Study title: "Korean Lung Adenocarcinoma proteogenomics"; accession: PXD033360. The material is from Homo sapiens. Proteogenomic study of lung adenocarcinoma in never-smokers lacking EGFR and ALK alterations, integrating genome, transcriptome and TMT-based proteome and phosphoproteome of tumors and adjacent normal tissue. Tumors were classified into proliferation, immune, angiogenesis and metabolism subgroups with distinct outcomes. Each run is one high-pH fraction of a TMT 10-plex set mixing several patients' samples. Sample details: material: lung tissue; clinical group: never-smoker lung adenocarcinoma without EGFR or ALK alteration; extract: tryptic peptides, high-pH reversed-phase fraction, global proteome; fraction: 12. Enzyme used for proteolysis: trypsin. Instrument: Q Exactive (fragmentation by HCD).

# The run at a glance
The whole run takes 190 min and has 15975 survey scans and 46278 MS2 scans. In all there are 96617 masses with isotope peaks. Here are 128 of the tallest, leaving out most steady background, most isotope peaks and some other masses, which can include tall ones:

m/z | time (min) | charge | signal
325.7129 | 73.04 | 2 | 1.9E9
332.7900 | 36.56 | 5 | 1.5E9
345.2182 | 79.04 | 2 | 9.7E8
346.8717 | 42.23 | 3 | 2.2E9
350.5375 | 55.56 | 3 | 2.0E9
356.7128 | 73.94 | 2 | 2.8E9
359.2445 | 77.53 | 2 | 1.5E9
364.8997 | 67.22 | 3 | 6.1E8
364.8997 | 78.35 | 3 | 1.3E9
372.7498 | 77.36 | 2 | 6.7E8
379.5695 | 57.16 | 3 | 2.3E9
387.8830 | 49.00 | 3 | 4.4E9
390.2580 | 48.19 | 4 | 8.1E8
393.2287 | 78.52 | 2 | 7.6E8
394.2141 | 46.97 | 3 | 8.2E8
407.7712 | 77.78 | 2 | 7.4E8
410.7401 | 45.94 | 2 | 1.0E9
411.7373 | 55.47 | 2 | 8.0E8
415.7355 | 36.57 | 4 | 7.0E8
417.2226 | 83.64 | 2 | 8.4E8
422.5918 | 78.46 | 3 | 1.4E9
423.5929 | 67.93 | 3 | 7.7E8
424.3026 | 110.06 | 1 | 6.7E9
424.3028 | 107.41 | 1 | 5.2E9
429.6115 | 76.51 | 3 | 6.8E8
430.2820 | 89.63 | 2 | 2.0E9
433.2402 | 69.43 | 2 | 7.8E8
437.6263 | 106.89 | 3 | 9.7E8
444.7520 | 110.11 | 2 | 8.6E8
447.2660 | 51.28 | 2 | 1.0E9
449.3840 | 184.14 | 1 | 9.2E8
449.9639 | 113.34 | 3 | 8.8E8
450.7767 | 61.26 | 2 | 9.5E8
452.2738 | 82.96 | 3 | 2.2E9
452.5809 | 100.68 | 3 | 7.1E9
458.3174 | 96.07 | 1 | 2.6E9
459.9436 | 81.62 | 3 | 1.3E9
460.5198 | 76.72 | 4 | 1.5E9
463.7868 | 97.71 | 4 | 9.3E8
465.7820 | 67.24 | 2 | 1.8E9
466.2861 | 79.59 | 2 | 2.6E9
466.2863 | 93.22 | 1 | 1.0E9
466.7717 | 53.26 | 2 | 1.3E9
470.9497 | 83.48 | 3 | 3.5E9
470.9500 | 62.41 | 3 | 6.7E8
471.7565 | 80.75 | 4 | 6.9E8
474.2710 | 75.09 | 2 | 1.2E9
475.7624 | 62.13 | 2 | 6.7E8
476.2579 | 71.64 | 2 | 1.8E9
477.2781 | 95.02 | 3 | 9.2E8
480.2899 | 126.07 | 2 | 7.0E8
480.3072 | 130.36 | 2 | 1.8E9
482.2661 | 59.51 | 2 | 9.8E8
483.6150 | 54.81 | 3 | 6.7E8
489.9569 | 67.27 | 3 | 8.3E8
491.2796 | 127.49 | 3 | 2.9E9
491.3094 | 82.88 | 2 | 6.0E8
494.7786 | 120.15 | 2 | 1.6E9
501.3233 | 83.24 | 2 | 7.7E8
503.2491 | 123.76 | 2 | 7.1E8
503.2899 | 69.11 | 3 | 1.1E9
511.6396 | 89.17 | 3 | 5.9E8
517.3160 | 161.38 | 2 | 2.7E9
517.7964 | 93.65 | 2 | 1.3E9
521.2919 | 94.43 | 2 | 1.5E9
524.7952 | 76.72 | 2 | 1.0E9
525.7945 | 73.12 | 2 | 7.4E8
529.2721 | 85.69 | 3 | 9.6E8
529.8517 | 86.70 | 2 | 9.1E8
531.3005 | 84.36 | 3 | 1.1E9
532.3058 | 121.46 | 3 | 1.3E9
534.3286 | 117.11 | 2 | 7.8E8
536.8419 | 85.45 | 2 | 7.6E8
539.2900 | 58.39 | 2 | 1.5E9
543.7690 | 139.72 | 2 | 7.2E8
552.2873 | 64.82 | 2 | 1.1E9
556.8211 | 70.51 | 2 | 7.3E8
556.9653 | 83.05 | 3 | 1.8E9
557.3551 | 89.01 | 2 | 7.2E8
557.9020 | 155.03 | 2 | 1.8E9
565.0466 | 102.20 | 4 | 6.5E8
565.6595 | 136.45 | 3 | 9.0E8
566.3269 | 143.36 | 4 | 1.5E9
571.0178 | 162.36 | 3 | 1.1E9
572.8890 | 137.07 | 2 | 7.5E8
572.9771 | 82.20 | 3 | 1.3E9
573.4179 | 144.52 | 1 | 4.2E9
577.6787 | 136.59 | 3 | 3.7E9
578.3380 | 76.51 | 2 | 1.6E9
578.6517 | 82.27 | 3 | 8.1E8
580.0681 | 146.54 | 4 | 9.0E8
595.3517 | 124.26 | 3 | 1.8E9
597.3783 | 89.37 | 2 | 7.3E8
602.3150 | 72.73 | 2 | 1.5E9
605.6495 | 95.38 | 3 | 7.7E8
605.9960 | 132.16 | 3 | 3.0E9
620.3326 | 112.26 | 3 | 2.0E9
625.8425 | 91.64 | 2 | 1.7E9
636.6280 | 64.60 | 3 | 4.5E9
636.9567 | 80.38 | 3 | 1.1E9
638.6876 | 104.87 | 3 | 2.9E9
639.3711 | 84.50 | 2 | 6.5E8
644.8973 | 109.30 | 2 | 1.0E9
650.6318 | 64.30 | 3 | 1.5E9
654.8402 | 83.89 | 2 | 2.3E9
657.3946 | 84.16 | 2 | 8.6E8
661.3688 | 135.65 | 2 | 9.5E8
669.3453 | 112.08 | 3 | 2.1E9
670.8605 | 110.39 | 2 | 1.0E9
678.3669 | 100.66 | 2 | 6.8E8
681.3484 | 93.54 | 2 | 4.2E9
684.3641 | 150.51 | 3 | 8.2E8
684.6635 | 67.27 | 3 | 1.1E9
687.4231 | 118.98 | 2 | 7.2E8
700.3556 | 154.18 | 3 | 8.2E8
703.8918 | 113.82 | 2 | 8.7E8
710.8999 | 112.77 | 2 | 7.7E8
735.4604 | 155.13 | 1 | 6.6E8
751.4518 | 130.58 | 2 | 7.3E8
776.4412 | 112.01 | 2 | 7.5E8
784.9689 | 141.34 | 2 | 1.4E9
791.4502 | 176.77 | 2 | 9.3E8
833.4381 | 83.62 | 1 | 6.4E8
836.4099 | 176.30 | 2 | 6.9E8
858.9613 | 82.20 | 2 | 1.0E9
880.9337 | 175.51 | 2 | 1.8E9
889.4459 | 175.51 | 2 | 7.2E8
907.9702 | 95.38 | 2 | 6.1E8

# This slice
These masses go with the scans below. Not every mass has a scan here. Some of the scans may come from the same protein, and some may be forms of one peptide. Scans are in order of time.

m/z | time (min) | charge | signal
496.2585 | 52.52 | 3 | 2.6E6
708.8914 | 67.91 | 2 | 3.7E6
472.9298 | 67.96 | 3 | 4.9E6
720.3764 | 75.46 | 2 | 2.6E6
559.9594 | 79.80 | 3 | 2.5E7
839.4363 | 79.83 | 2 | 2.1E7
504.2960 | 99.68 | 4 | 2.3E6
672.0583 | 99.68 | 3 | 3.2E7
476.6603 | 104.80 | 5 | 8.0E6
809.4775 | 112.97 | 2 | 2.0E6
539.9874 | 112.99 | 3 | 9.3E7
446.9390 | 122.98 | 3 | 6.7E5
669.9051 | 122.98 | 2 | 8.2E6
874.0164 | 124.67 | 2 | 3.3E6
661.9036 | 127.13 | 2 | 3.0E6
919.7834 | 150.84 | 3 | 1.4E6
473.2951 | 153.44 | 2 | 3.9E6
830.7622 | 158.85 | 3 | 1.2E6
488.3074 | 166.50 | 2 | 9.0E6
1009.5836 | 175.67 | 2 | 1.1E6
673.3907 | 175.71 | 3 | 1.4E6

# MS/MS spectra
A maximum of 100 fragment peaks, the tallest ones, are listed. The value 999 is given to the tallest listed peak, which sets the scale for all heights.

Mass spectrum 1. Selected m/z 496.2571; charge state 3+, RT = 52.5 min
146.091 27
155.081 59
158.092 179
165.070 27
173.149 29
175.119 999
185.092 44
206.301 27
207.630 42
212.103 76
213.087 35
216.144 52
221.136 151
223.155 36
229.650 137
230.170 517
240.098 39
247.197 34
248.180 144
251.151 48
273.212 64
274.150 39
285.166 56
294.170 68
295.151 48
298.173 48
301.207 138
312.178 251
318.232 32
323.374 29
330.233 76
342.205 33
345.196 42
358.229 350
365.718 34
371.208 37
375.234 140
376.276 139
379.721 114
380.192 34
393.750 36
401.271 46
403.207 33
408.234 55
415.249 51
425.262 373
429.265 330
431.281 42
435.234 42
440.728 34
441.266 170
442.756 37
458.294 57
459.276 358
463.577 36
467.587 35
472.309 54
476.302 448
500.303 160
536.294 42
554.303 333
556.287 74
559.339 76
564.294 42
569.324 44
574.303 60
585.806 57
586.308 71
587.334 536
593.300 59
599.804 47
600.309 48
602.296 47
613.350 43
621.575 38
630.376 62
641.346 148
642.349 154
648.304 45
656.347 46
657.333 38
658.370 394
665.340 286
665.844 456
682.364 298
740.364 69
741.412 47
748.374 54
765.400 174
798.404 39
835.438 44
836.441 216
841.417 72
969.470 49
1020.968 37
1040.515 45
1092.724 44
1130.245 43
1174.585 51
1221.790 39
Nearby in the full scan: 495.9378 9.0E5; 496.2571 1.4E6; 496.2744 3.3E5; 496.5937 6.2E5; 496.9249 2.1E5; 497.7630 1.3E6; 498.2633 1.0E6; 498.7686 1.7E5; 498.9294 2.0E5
Top candidate: [TMT6plex]-QTQAM[Oxidation]QELHR
Estimated probability: 99%
Competing matches: none in contention
Source protein: GTPase IMAP family member 4 (GIMAP4, Q9NUV9)
Interpreted peaks: 158.09 (y1-NH3), 175.12 (y1), 223.16 (internal LH-CO), 230.17 (intact tag), 251.15 (internal LH), 294.17 (y2-H2O), 295.15 (y2-NH3), 312.18 (y2), 330.23 (a1), 358.23 (b1), 380.19 (internal ELH), 408.23 (y3-NH3), 425.26 (y3), 431.28 (a2), 441.27 (b2-H2O), 459.28 (b2), 536.29 (y4-H2O), 554.30 (y4), 559.34 (a3), 569.32 (b3-H2O), 587.33 (b3), 630.38 (a4), 641.35 (b4-NH3), 658.37 (b4), 665.34 (y5-NH3), 682.36 (y5), 741.41 (b5-CH4SO), 765.40 (y6-CH4SO), 836.44 (y7-CH4SO)

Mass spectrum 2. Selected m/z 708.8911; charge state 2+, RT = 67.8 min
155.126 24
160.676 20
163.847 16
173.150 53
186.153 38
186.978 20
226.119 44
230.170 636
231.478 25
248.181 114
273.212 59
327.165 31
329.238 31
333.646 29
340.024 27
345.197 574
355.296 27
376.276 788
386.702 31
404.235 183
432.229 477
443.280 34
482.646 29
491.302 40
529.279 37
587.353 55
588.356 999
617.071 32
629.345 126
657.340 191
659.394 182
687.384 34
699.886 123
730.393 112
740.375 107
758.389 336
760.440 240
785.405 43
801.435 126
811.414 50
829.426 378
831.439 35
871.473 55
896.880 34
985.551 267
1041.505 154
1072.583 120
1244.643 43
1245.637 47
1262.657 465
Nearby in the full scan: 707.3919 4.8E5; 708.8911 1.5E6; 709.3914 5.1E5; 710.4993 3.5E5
Top candidate: [TMT6plex]-DSPQTAPDK[TMT6plex]
Estimated probability: 99%
Competing matches: none in contention
Source protein: Mucin-6 (MUC6, Q6W4X9)
Interpreted peaks: 226.12 (internal PQ), 230.17 (intact tag), 327.17 (internal PQT), 345.20 (b1), 376.28 (y1), 404.24 (a2), 432.23 (b2), 491.30 (y2), 529.28 (b3), 588.36 (y3), 629.35 (a4), 657.34 (b4), 659.39 (y4), 699.89 (parent-H2O++), 730.39 (a5), 740.38 (b5-H2O), 758.39 (b5), 760.44 (y5), 801.44 (a6), 811.41 (b6-H2O), 829.43 (b6), 871.47 (y6-NH3), 985.55 (y7), 1041.51 (b8), 1072.58 (y8)

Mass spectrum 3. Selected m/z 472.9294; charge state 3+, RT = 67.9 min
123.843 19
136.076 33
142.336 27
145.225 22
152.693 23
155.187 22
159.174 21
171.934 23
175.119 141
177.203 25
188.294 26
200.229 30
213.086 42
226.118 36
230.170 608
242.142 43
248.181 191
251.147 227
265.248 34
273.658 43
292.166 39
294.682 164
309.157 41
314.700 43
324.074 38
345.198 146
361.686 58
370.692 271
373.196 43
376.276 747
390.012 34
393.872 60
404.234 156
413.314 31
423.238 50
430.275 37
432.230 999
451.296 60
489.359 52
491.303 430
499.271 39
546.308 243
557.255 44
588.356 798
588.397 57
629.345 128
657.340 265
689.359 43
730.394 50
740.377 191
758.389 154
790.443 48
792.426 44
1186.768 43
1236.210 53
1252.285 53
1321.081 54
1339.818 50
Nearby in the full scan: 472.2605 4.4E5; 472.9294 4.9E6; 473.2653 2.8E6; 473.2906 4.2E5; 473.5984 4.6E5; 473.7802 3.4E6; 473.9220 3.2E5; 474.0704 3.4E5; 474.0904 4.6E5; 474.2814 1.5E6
Same neutral mass as scan 2, in a different charge state and at about the same time. Shared peaks include scan 2's b1, b2, b4, b5, y1, y2 and y3.
Top candidate: [TMT6plex]-DSPQTAPDK[TMT6plex]
Estimated probability: 99%
Competing matches: none in contention
Source protein: Mucin-6 (MUC6, Q6W4X9)
Interpreted peaks: 213.09 (internal PD), 226.12 (internal PQ), 230.17 (intact tag), 294.68 (y3++), 345.20 (b1), 376.28 (y1), 404.23 (a2), 432.23 (b2), 491.30 (y2), 588.36 (y3), 629.35 (a4), 657.34 (b4), 730.39 (a5), 740.38 (b5-H2O), 758.39 (b5)

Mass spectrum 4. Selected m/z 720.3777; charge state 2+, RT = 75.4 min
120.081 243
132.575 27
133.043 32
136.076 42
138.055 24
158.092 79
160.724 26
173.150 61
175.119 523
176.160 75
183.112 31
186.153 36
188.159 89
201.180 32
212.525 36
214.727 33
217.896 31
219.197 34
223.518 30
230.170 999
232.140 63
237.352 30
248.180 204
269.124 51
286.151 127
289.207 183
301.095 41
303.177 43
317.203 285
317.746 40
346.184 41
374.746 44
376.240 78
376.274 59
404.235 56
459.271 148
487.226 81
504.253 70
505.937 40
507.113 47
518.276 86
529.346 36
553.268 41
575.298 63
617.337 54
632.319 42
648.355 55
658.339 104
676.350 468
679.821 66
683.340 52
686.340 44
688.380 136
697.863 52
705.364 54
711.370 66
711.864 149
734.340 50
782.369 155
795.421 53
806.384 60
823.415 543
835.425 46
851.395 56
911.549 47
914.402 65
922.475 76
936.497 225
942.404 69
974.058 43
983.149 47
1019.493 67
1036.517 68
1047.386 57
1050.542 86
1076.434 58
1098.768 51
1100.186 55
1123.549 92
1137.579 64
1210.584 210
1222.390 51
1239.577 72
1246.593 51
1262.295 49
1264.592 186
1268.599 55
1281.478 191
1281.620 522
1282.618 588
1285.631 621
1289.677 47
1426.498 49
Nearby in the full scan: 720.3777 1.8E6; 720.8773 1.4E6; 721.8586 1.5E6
Top candidate: [TMT6plex]-SSNGTFINSQR
Estimated probability: 99%
Competing matches: none in contention
Source protein: Sarcolemmal membrane-associated protein (SLMAP, Q14BN4)
Interpreted peaks: 120.08 (imm(F)), 158.09 (y1-NH3), 175.12 (y1), 230.17 (intact tag), 286.15 (y2-NH3), 289.21 (a1), 303.18 (y2), 317.20 (b1), 376.24 (a2), 404.24 (b2), 487.23 (y4-NH3), 504.25 (y4), 518.28 (b3), 553.27 (y10-H2O++), 575.30 (b4), 617.34 (y5), 648.36 (a5), 658.34 (b5-H2O), 676.35 (b5), 711.37 (parent-H2O++), 711.86 (parent-NH3++), 795.42 (a6), 806.38 (b6-NH3), 823.42 (b6), 922.48 (y8), 936.50 (b7), 1019.49 (y9-NH3), 1036.52 (y9), 1050.54 (b8), 1123.55 (y10), 1137.58 (b9)

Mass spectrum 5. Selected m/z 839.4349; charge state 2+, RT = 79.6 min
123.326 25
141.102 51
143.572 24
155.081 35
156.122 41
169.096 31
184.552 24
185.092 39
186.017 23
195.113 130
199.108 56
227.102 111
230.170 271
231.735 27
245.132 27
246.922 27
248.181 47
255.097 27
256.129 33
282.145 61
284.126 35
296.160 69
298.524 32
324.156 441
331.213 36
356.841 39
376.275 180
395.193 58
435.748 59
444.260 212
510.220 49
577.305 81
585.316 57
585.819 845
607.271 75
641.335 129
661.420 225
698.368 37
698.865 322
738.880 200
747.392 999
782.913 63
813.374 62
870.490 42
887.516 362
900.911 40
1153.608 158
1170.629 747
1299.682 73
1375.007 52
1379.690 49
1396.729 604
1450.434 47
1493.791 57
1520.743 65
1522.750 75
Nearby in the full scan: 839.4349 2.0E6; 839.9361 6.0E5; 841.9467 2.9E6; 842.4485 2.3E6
Top candidate: [Acetyl]-AAPPEPGEPEERK[TMT6plex]
Estimated probability: 99%
Competing matches: none in contention
Source protein: Cytochrome c oxidase assembly protein COX20, mitochondrial (COX20, Q5RI15)
Interpreted peaks: 141.10 (internal AP-CO), 155.08 (internal PG), 169.10 (internal AP), 185.09 (b2), 195.11 (internal PP), 199.11 (internal PE-CO), 227.10 (internal PE), 230.17 (intact tag), 282.15 (b3), 284.13 (internal EPG), 324.16 (internal PPE), 376.28 (y1), 395.19 (internal APPE), 510.22 (internal PEPGE), 577.31 (y8-NH3++), 585.82 (y8++), 607.27 (internal PPEPGE), 641.34 (y9-H2O++), 661.42 (y3), 698.87 (y10++), 738.88 (y11-NH3++), 747.39 (y11++), 782.91 (y12++), 870.49 (y5-NH3), 887.52 (y5), 1153.61 (y8-NH3), 1170.63 (y8), 1299.68 (y9), 1379.69 (y10-NH3), 1396.73 (y10), 1493.79 (y11)

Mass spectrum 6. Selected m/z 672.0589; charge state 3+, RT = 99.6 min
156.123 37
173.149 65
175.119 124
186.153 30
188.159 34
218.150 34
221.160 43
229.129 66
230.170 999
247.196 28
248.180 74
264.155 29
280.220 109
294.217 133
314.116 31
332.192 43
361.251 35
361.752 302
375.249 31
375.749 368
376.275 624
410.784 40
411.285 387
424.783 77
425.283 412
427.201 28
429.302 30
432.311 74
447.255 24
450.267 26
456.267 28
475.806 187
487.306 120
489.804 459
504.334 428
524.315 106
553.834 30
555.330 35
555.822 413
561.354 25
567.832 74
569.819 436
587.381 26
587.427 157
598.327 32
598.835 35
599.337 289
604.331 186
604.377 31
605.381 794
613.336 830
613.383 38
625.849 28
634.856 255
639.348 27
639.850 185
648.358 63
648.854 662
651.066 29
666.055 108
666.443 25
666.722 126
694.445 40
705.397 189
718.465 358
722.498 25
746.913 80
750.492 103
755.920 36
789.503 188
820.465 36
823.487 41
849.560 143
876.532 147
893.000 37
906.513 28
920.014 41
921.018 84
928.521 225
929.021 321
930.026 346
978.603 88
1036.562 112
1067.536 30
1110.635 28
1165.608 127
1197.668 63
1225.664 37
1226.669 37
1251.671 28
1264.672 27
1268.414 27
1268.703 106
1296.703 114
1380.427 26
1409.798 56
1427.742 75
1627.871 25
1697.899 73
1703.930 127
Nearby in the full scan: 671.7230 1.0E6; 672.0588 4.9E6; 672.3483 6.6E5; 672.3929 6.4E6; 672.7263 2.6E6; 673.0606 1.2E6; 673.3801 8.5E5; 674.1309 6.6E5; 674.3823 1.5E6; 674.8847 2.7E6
Top candidate: [TMT6plex]-K[TMT6plex]YVEC[Carbamidomethyl]SALTQK[TMT6plex]
Estimated probability: 99%
Competing matches: none in contention
Source protein: Cell division control protein 42 homolog (CDC42, P60953)
Interpreted peaks: 230.17 (intact tag), 294.22 (b1++), 375.75 (b2++), 376.28 (y1), 425.28 (b3++), 487.31 (y2-NH3), 489.80 (b4++), 504.33 (y2), 569.82 (b5++), 587.43 (b1), 604.33 (b6-H2O++), 605.38 (y3), 613.34 (b6++), 639.85 (b7-H2O++), 648.85 (b7++), 666.06 (parent-H2O+++), 705.40 (b8++), 718.47 (y4), 722.50 (a2), 746.91 (b9-H2O++), 750.49 (b2), 755.92 (b9++), 789.50 (y5), 849.56 (b3), 876.53 (y6), 978.60 (b4), 1036.56 (y7), 1165.61 (y8), 1197.67 (a6), 1225.66 (b6), 1226.67 (b6 13C), 1264.67 (y9), 1268.70 (a7), 1296.70 (b7), 1427.74 (y10)

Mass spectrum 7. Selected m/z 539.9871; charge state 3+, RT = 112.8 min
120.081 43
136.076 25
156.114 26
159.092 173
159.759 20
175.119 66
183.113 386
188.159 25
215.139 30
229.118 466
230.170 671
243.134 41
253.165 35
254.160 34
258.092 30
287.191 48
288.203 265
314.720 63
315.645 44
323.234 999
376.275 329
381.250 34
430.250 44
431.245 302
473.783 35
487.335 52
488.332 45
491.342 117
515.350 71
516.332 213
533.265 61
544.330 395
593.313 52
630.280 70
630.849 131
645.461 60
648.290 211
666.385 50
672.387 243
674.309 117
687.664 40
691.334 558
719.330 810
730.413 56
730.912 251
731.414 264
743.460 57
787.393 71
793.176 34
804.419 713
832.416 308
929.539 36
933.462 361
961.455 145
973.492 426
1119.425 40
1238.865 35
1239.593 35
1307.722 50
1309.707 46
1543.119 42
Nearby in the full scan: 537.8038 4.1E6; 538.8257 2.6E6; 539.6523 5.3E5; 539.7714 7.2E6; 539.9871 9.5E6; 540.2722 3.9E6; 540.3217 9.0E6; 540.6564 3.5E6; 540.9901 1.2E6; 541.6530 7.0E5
Top candidate: [TMT6plex]-GSGIQWDLRK[TMT6plex]
Estimated probability: 98%
Competing matches: none in contention
Source protein: NADH dehydrogenase [ubiquinone] iron-sulfur protein 2, mitochondrial (NDUFS2, O75306)
Interpreted peaks: 159.09 (imm(W)), 230.17 (intact tag), 287.19 (b1), 314.72 (y3-NH3++), 323.23 (y3++), 376.28 (y1), 431.25 (b3), 473.78 (y5++), 515.35 (y2-NH3), 516.33 (a4), 544.33 (b4), 645.46 (y3), 666.39 (y9++), 672.39 (b5), 743.46 (y4-NH3), 929.54 (y5-NH3), 973.49 (b7)

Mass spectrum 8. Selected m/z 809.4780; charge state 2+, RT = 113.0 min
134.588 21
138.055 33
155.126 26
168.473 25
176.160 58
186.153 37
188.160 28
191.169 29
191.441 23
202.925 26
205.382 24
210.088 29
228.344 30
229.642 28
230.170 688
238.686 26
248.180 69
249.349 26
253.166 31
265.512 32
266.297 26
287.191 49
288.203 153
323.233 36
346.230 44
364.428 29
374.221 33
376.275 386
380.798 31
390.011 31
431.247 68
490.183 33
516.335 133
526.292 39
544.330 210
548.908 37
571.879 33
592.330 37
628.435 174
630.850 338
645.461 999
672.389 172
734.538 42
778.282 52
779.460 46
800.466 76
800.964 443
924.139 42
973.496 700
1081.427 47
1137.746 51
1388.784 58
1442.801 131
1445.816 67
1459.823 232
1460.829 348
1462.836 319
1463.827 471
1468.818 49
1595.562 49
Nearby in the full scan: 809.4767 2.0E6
The same neutral mass as scan 7, in a different charge state and at about the same time. Recurring here: that scan's b1, b3, b4, b5, b7, y1 and y3.
Top candidate: [TMT6plex]-GSGIQWDLRK[TMT6plex]
Estimated probability: 98%
Competing matches: none in contention
Source protein: NADH dehydrogenase [ubiquinone] iron-sulfur protein 2, mitochondrial (NDUFS2, O75306)
Interpreted peaks: 230.17 (intact tag), 287.19 (b1), 346.23 (a2), 374.22 (b2), 376.28 (y1), 431.25 (b3), 516.34 (a4), 544.33 (b4), 628.44 (y3-NH3), 645.46 (y3), 672.39 (b5), 800.47 (parent-H2O++), 800.96 (parent-NH3++), 973.50 (b7)

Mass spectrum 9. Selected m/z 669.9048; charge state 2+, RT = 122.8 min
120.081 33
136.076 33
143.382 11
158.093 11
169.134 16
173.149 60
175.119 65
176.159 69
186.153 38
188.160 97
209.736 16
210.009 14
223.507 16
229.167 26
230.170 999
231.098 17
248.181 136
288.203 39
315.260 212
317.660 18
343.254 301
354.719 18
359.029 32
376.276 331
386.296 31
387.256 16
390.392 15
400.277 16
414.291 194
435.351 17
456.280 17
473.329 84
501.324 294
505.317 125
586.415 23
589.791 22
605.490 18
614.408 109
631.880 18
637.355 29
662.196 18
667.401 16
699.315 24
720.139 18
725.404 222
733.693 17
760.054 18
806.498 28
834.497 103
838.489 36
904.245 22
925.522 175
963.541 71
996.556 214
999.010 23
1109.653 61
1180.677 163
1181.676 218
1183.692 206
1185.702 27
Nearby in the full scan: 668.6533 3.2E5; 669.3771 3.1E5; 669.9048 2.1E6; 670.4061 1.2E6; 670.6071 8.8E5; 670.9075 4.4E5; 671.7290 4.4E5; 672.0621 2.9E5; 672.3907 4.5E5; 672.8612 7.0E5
Top candidate: [TMT6plex]-LASLGYEK[TMT6plex]
Estimated probability: 99%
Competing matches: none in contention
Source protein: Programmed cell death 6-interacting protein (PDCD6IP, Q8WUM4)
Interpreted peaks: 136.08 (imm(Y)), 230.17 (intact tag), 315.26 (a1), 343.25 (b1), 376.28 (y1), 386.30 (a2), 414.29 (b2), 473.33 (a3), 501.32 (b3), 505.32 (y2), 586.42 (a4), 614.41 (b4), 725.40 (y4), 806.50 (a6), 834.50 (b6), 838.49 (y5), 925.52 (y6), 963.54 (b7), 996.56 (y7)

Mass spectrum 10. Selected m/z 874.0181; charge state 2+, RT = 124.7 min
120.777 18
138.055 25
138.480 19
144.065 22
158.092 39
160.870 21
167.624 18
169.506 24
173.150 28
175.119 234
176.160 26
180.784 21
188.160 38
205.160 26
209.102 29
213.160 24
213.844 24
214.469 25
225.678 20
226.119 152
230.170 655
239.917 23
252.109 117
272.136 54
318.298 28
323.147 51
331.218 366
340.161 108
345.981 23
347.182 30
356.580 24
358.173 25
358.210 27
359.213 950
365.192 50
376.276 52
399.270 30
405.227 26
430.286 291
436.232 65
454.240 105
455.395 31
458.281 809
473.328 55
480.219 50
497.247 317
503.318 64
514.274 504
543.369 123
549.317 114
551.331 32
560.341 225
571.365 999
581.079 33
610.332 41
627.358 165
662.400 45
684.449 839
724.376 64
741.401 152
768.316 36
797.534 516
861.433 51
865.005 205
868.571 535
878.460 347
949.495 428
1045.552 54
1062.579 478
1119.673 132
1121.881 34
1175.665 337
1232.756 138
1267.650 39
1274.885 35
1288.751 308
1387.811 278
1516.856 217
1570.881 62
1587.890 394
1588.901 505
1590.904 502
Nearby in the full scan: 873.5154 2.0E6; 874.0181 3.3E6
Top candidate: [TMT6plex]-EVLLLAHNLPQNR as its M+1 isotope
Estimated probability: 99%
Competing matches: none in contention
Source protein: Cell adhesion molecule CEACAM6 (CEACAM6, P40199)
Interpreted peaks: 158.09 (y1-NH3), 175.12 (y1), 209.10 (internal AH), 213.16 (internal VL), 226.12 (internal PQ), 230.17 (intact tag), 252.11 (internal HN), 272.14 (y2-NH3), 323.15 (internal AHN), 331.22 (a1), 340.16 (internal PQN), 359.21 (b1), 365.19 (internal HNL), 430.29 (a2), 436.23 (internal LAHN), 458.28 (b2), 497.25 (y4-NH3), 503.32 (b7++), 514.27 (y4), 543.37 (a3), 551.33 (b8-H2O++), 560.34 (b8++), 571.37 (b3), 610.33 (y5-NH3), 627.36 (y5), 684.45 (b4), 724.38 (y6-NH3), 741.40 (y6), 797.53 (b5), 861.43 (y7-NH3), 865.01 (parent-NH3++), 868.57 (b6), 878.46 (y7), 949.50 (y8), 1045.55 (y9-NH3), 1062.58 (y9), 1119.67 (b8), 1175.67 (y10), 1232.76 (b9), 1288.75 (y11), 1387.81 (y12)

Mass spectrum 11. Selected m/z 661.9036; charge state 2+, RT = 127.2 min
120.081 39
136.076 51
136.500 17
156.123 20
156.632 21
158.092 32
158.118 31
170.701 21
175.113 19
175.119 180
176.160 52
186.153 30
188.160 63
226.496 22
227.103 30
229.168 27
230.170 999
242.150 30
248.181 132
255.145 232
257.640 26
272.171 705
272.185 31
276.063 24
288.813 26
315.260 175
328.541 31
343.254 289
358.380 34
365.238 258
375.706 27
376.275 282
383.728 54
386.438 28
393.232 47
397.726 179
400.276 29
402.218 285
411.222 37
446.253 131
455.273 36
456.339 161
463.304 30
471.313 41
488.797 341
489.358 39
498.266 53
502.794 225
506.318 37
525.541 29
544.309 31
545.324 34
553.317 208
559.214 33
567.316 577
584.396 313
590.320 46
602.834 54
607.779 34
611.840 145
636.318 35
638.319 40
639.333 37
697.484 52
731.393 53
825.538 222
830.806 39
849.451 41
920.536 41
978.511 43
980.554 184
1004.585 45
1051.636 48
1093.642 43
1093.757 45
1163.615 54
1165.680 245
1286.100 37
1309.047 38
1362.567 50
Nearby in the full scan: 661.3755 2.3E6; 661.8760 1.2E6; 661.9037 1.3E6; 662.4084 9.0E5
Top candidate: [TMT6plex]-LLQLQPEPR
Estimated probability: 99%
Competing matches: none in contention
Source protein: Cytosolic phospholipase A2 zeta (PLA2G4F, Q68DD2)
Interpreted peaks: 158.09 (y1-NH3), 175.12 (y1), 230.17 (intact tag), 255.15 (y2-NH3), 272.17 (y2), 315.26 (a1), 343.25 (b1), 456.34 (b2), 498.27 (y4), 584.40 (b3), 697.48 (b4), 825.54 (b5), 849.45 (y7-H2O), 980.55 (y8), 1051.64 (b7)

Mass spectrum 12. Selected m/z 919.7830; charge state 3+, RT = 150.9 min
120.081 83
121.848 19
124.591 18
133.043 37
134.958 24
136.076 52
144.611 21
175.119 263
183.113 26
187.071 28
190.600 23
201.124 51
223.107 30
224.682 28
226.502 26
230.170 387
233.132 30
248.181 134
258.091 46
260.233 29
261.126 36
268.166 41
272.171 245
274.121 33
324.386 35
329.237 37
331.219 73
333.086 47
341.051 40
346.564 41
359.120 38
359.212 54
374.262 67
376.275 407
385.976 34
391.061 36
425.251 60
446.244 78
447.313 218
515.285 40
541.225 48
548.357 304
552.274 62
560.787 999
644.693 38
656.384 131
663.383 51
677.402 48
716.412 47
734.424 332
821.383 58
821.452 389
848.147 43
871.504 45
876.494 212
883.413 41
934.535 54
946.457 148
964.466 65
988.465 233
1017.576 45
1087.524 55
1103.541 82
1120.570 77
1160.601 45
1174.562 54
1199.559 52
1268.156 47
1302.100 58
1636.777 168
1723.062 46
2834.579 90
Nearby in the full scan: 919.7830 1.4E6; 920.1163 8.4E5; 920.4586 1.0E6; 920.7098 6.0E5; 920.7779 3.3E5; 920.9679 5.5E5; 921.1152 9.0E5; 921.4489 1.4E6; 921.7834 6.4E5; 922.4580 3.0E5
Top candidate: [TMT6plex]-ESPLC[Carbamidomethyl]GDVSFVTDPC[Carbamidomethyl]SLNAFRR as its M+1 isotope
Estimated probability: 90%
Competing matches: none in contention
Source protein: Mucin-6 (MUC6, Q6W4X9)
Interpreted peaks: 120.08 (imm(F)), 133.04 (imm(C(cam))), 175.12 (y1), 230.17 (intact tag), 331.22 (y2), 333.09 (internal C[Carbamidomethyl]GD), 359.21 (b1), 446.24 (b2), 552.27 (y9-NH3++), 560.79 (y9++), 656.38 (b4), 988.47 (b7), 1087.52 (b8), 1103.54 (y9-NH3), 1120.57 (y9), 1174.56 (b9), 1199.56 (y21++), 1636.78 (b13)

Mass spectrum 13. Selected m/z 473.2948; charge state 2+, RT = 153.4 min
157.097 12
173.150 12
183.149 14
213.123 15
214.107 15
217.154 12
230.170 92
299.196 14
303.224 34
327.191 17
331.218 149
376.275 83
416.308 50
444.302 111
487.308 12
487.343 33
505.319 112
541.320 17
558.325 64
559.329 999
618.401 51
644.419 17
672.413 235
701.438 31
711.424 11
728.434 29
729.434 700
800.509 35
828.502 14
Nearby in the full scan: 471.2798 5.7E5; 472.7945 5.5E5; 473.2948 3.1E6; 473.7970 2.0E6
Top candidate: [TMT6plex]-TIDIGVV
Estimated probability: 99%
Competing matches: none in contention
Source protein: NADH dehydrogenase [ubiquinone] iron-sulfur protein 2, mitochondrial (NDUFS2, O75306)
Interpreted peaks: 157.10 (internal GV), 217.15 (y2), 230.17 (intact tag), 303.22 (a1), 331.22 (b1), 416.31 (a2), 444.30 (b2), 541.32 (b3-H2O), 559.33 (b3), 644.42 (a4), 672.41 (b4), 701.44 (a5), 711.42 (b5-H2O), 729.43 (b5), 800.51 (a6), 828.50 (b6)

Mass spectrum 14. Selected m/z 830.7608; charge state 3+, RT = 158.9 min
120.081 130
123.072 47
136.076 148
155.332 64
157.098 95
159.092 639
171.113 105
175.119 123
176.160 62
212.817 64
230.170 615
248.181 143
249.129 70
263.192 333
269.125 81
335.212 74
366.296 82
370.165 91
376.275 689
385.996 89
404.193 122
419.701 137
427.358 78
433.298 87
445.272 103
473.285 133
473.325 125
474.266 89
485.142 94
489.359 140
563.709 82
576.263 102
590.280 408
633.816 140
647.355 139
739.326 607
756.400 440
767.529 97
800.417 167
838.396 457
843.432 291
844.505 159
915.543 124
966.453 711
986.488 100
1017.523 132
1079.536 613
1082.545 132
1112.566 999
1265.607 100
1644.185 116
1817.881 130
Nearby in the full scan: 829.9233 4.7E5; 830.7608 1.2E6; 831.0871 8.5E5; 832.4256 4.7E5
Top candidate: [TMT6plex]-ADC[Carbamidomethyl]YVQLWLPTASPSPAQTR
Estimated probability: 99%
Competing matches: none in contention
Source protein: Cytosolic phospholipase A2 zeta (PLA2G4F, Q68DD2)
Interpreted peaks: 136.08 (imm(Y)), 159.09 (imm(W)), 175.12 (y1), 230.17 (intact tag), 576.26 (b3), 739.33 (b4), 756.40 (y7), 838.40 (b5), 843.43 (y8), 966.45 (b6), 1079.54 (b7), 1112.57 (y11), 1265.61 (b8)

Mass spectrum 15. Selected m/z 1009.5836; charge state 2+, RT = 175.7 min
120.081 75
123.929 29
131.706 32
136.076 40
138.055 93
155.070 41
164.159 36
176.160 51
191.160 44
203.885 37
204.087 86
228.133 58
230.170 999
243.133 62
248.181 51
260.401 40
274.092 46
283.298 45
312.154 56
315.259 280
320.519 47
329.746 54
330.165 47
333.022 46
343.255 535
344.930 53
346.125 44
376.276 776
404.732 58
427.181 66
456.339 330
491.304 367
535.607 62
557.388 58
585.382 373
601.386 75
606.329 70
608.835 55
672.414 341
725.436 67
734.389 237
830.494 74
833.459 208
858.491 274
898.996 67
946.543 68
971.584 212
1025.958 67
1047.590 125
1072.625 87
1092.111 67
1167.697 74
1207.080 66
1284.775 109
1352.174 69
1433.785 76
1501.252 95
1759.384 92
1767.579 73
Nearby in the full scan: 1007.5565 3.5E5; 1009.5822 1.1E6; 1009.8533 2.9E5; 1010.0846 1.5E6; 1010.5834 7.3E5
Top candidate: [TMT6plex]-LLESWLTLVQDDK[TMT6plex]
Estimated probability: 99%
Competing matches: none in contention
Source protein: Exportin-4 (XPO4, Q9C0E2)
Interpreted peaks: 228.13 (internal VQ), 230.17 (intact tag), 243.13 (internal LE), 312.15 (internal LES-H2O), 315.26 (a1), 330.17 (internal LES), 343.26 (b1), 376.28 (y1), 456.34 (b2), 491.30 (y2), 557.39 (a3), 585.38 (b3), 606.33 (y3), 672.41 (b4), 734.39 (y4), 830.49 (a5), 833.46 (y5), 858.49 (b5), 946.54 (y6), 971.58 (b6), 1047.59 (y7), 1072.63 (b7), 1167.70 (b8-H2O), 1284.78 (b9), 1433.79 (y10)

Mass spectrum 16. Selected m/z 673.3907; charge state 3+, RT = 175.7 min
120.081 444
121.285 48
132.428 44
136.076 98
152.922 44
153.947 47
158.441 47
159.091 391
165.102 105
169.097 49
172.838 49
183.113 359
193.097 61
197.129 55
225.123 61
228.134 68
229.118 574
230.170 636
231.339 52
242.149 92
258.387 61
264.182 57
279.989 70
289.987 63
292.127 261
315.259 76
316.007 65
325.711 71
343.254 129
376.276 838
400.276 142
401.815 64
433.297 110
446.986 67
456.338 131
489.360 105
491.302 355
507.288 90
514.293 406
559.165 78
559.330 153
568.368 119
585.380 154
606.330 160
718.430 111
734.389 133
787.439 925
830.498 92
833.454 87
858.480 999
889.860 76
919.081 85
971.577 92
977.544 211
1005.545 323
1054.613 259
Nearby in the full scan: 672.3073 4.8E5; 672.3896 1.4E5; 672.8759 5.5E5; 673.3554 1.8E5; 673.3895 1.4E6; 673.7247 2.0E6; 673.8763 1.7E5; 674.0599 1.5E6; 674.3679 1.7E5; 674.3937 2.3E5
Same neutral mass as scan 15, in a different charge state and at about the same time. Recurring here: scan 15's b2, b3, b6, y1, y2, y3, y4 and y5.
Top candidate: [TMT6plex]-LLESWLTLVQDDK[TMT6plex]
Estimated probability: 99%
Competing matches: none in contention
Source protein: Exportin-4 (XPO4, Q9C0E2)
Interpreted peaks: 159.09 (imm(W)), 230.17 (intact tag), 315.26 (a1), 343.25 (b1), 376.28 (y1), 456.34 (b2), 491.30 (y2), 585.38 (b3), 606.33 (y3), 734.39 (y4), 833.45 (y5), 971.58 (b6), 1054.61 (b7-H2O)

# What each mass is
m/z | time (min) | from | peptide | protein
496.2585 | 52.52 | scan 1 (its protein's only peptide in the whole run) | [TMT6plex]-QTQAM[Oxidation]QELHR | GIMAP4 (rests on one peptide)
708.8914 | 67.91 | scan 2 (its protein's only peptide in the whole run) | [TMT6plex]-DSPQTAPDK[TMT6plex] | MUC6 (rests on one peptide)
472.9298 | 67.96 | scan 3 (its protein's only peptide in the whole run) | [TMT6plex]-DSPQTAPDK[TMT6plex] | MUC6 (rests on one peptide)
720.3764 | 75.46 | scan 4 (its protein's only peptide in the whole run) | [TMT6plex]-SSNGTFINSQR | SLMAP (rests on one peptide)
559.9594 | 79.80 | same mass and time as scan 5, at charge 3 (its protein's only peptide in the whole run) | [Acetyl]-AAPPEPGEPEERK[TMT6plex] | COX20 (rests on one peptide)
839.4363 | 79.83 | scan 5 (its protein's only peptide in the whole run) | [Acetyl]-AAPPEPGEPEERK[TMT6plex] | COX20 (rests on one peptide)
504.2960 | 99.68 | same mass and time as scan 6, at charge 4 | [TMT6plex]-K[TMT6plex]YVEC[Carbamidomethyl]SALTQK[TMT6plex] | CDC42
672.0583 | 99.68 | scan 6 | [TMT6plex]-K[TMT6plex]YVEC[Carbamidomethyl]SALTQK[TMT6plex] | CDC42
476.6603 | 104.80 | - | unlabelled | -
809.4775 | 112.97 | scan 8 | [TMT6plex]-GSGIQWDLRK[TMT6plex] | NDUFS2
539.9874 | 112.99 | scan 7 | [TMT6plex]-GSGIQWDLRK[TMT6plex] | NDUFS2
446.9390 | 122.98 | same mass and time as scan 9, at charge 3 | [TMT6plex]-LASLGYEK[TMT6plex] | PDCD6IP
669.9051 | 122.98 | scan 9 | [TMT6plex]-LASLGYEK[TMT6plex] | PDCD6IP
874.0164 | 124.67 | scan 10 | [TMT6plex]-EVLLLAHNLPQNR as its M+1 isotope | CEACAM6
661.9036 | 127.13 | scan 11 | [TMT6plex]-LLQLQPEPR | PLA2G4F
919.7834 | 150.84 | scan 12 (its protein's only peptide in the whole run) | [TMT6plex]-ESPLC[Carbamidomethyl]GDVSFVTDPC[Carbamidomethyl]SLNAFRR as its M+1 isotope | MUC6 (rests on one peptide)
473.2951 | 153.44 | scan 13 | [TMT6plex]-TIDIGVV | NDUFS2
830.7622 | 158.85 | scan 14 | [TMT6plex]-ADC[Carbamidomethyl]YVQLWLPTASPSPAQTR | PLA2G4F
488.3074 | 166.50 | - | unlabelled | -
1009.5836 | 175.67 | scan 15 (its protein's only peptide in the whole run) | [TMT6plex]-LLESWLTLVQDDK[TMT6plex] | XPO4 (rests on one peptide)
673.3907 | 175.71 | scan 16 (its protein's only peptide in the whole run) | [TMT6plex]-LLESWLTLVQDDK[TMT6plex] | XPO4 (rests on one peptide)

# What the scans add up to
- Scans 2, 3 and 12: 2 peptides of Mucin-6 (MUC6, Q6W4X9). These scans cover residues 34-42 and 1033-1054 of its 2439 residues.
- Scans 7, 8 and 13: 2 peptides of NADH dehydrogenase [ubiquinone] iron-sulfur protein 2, mitochondrial (NDUFS2, O75306). These scans cover residues 272-278 and 295-304 of its 463 residues.
- Scans 11 and 14: 2 peptides of Cytosolic phospholipase A2 zeta (PLA2G4F, Q68DD2). These scans cover residues 65-84 and 544-552 of its 849 residues.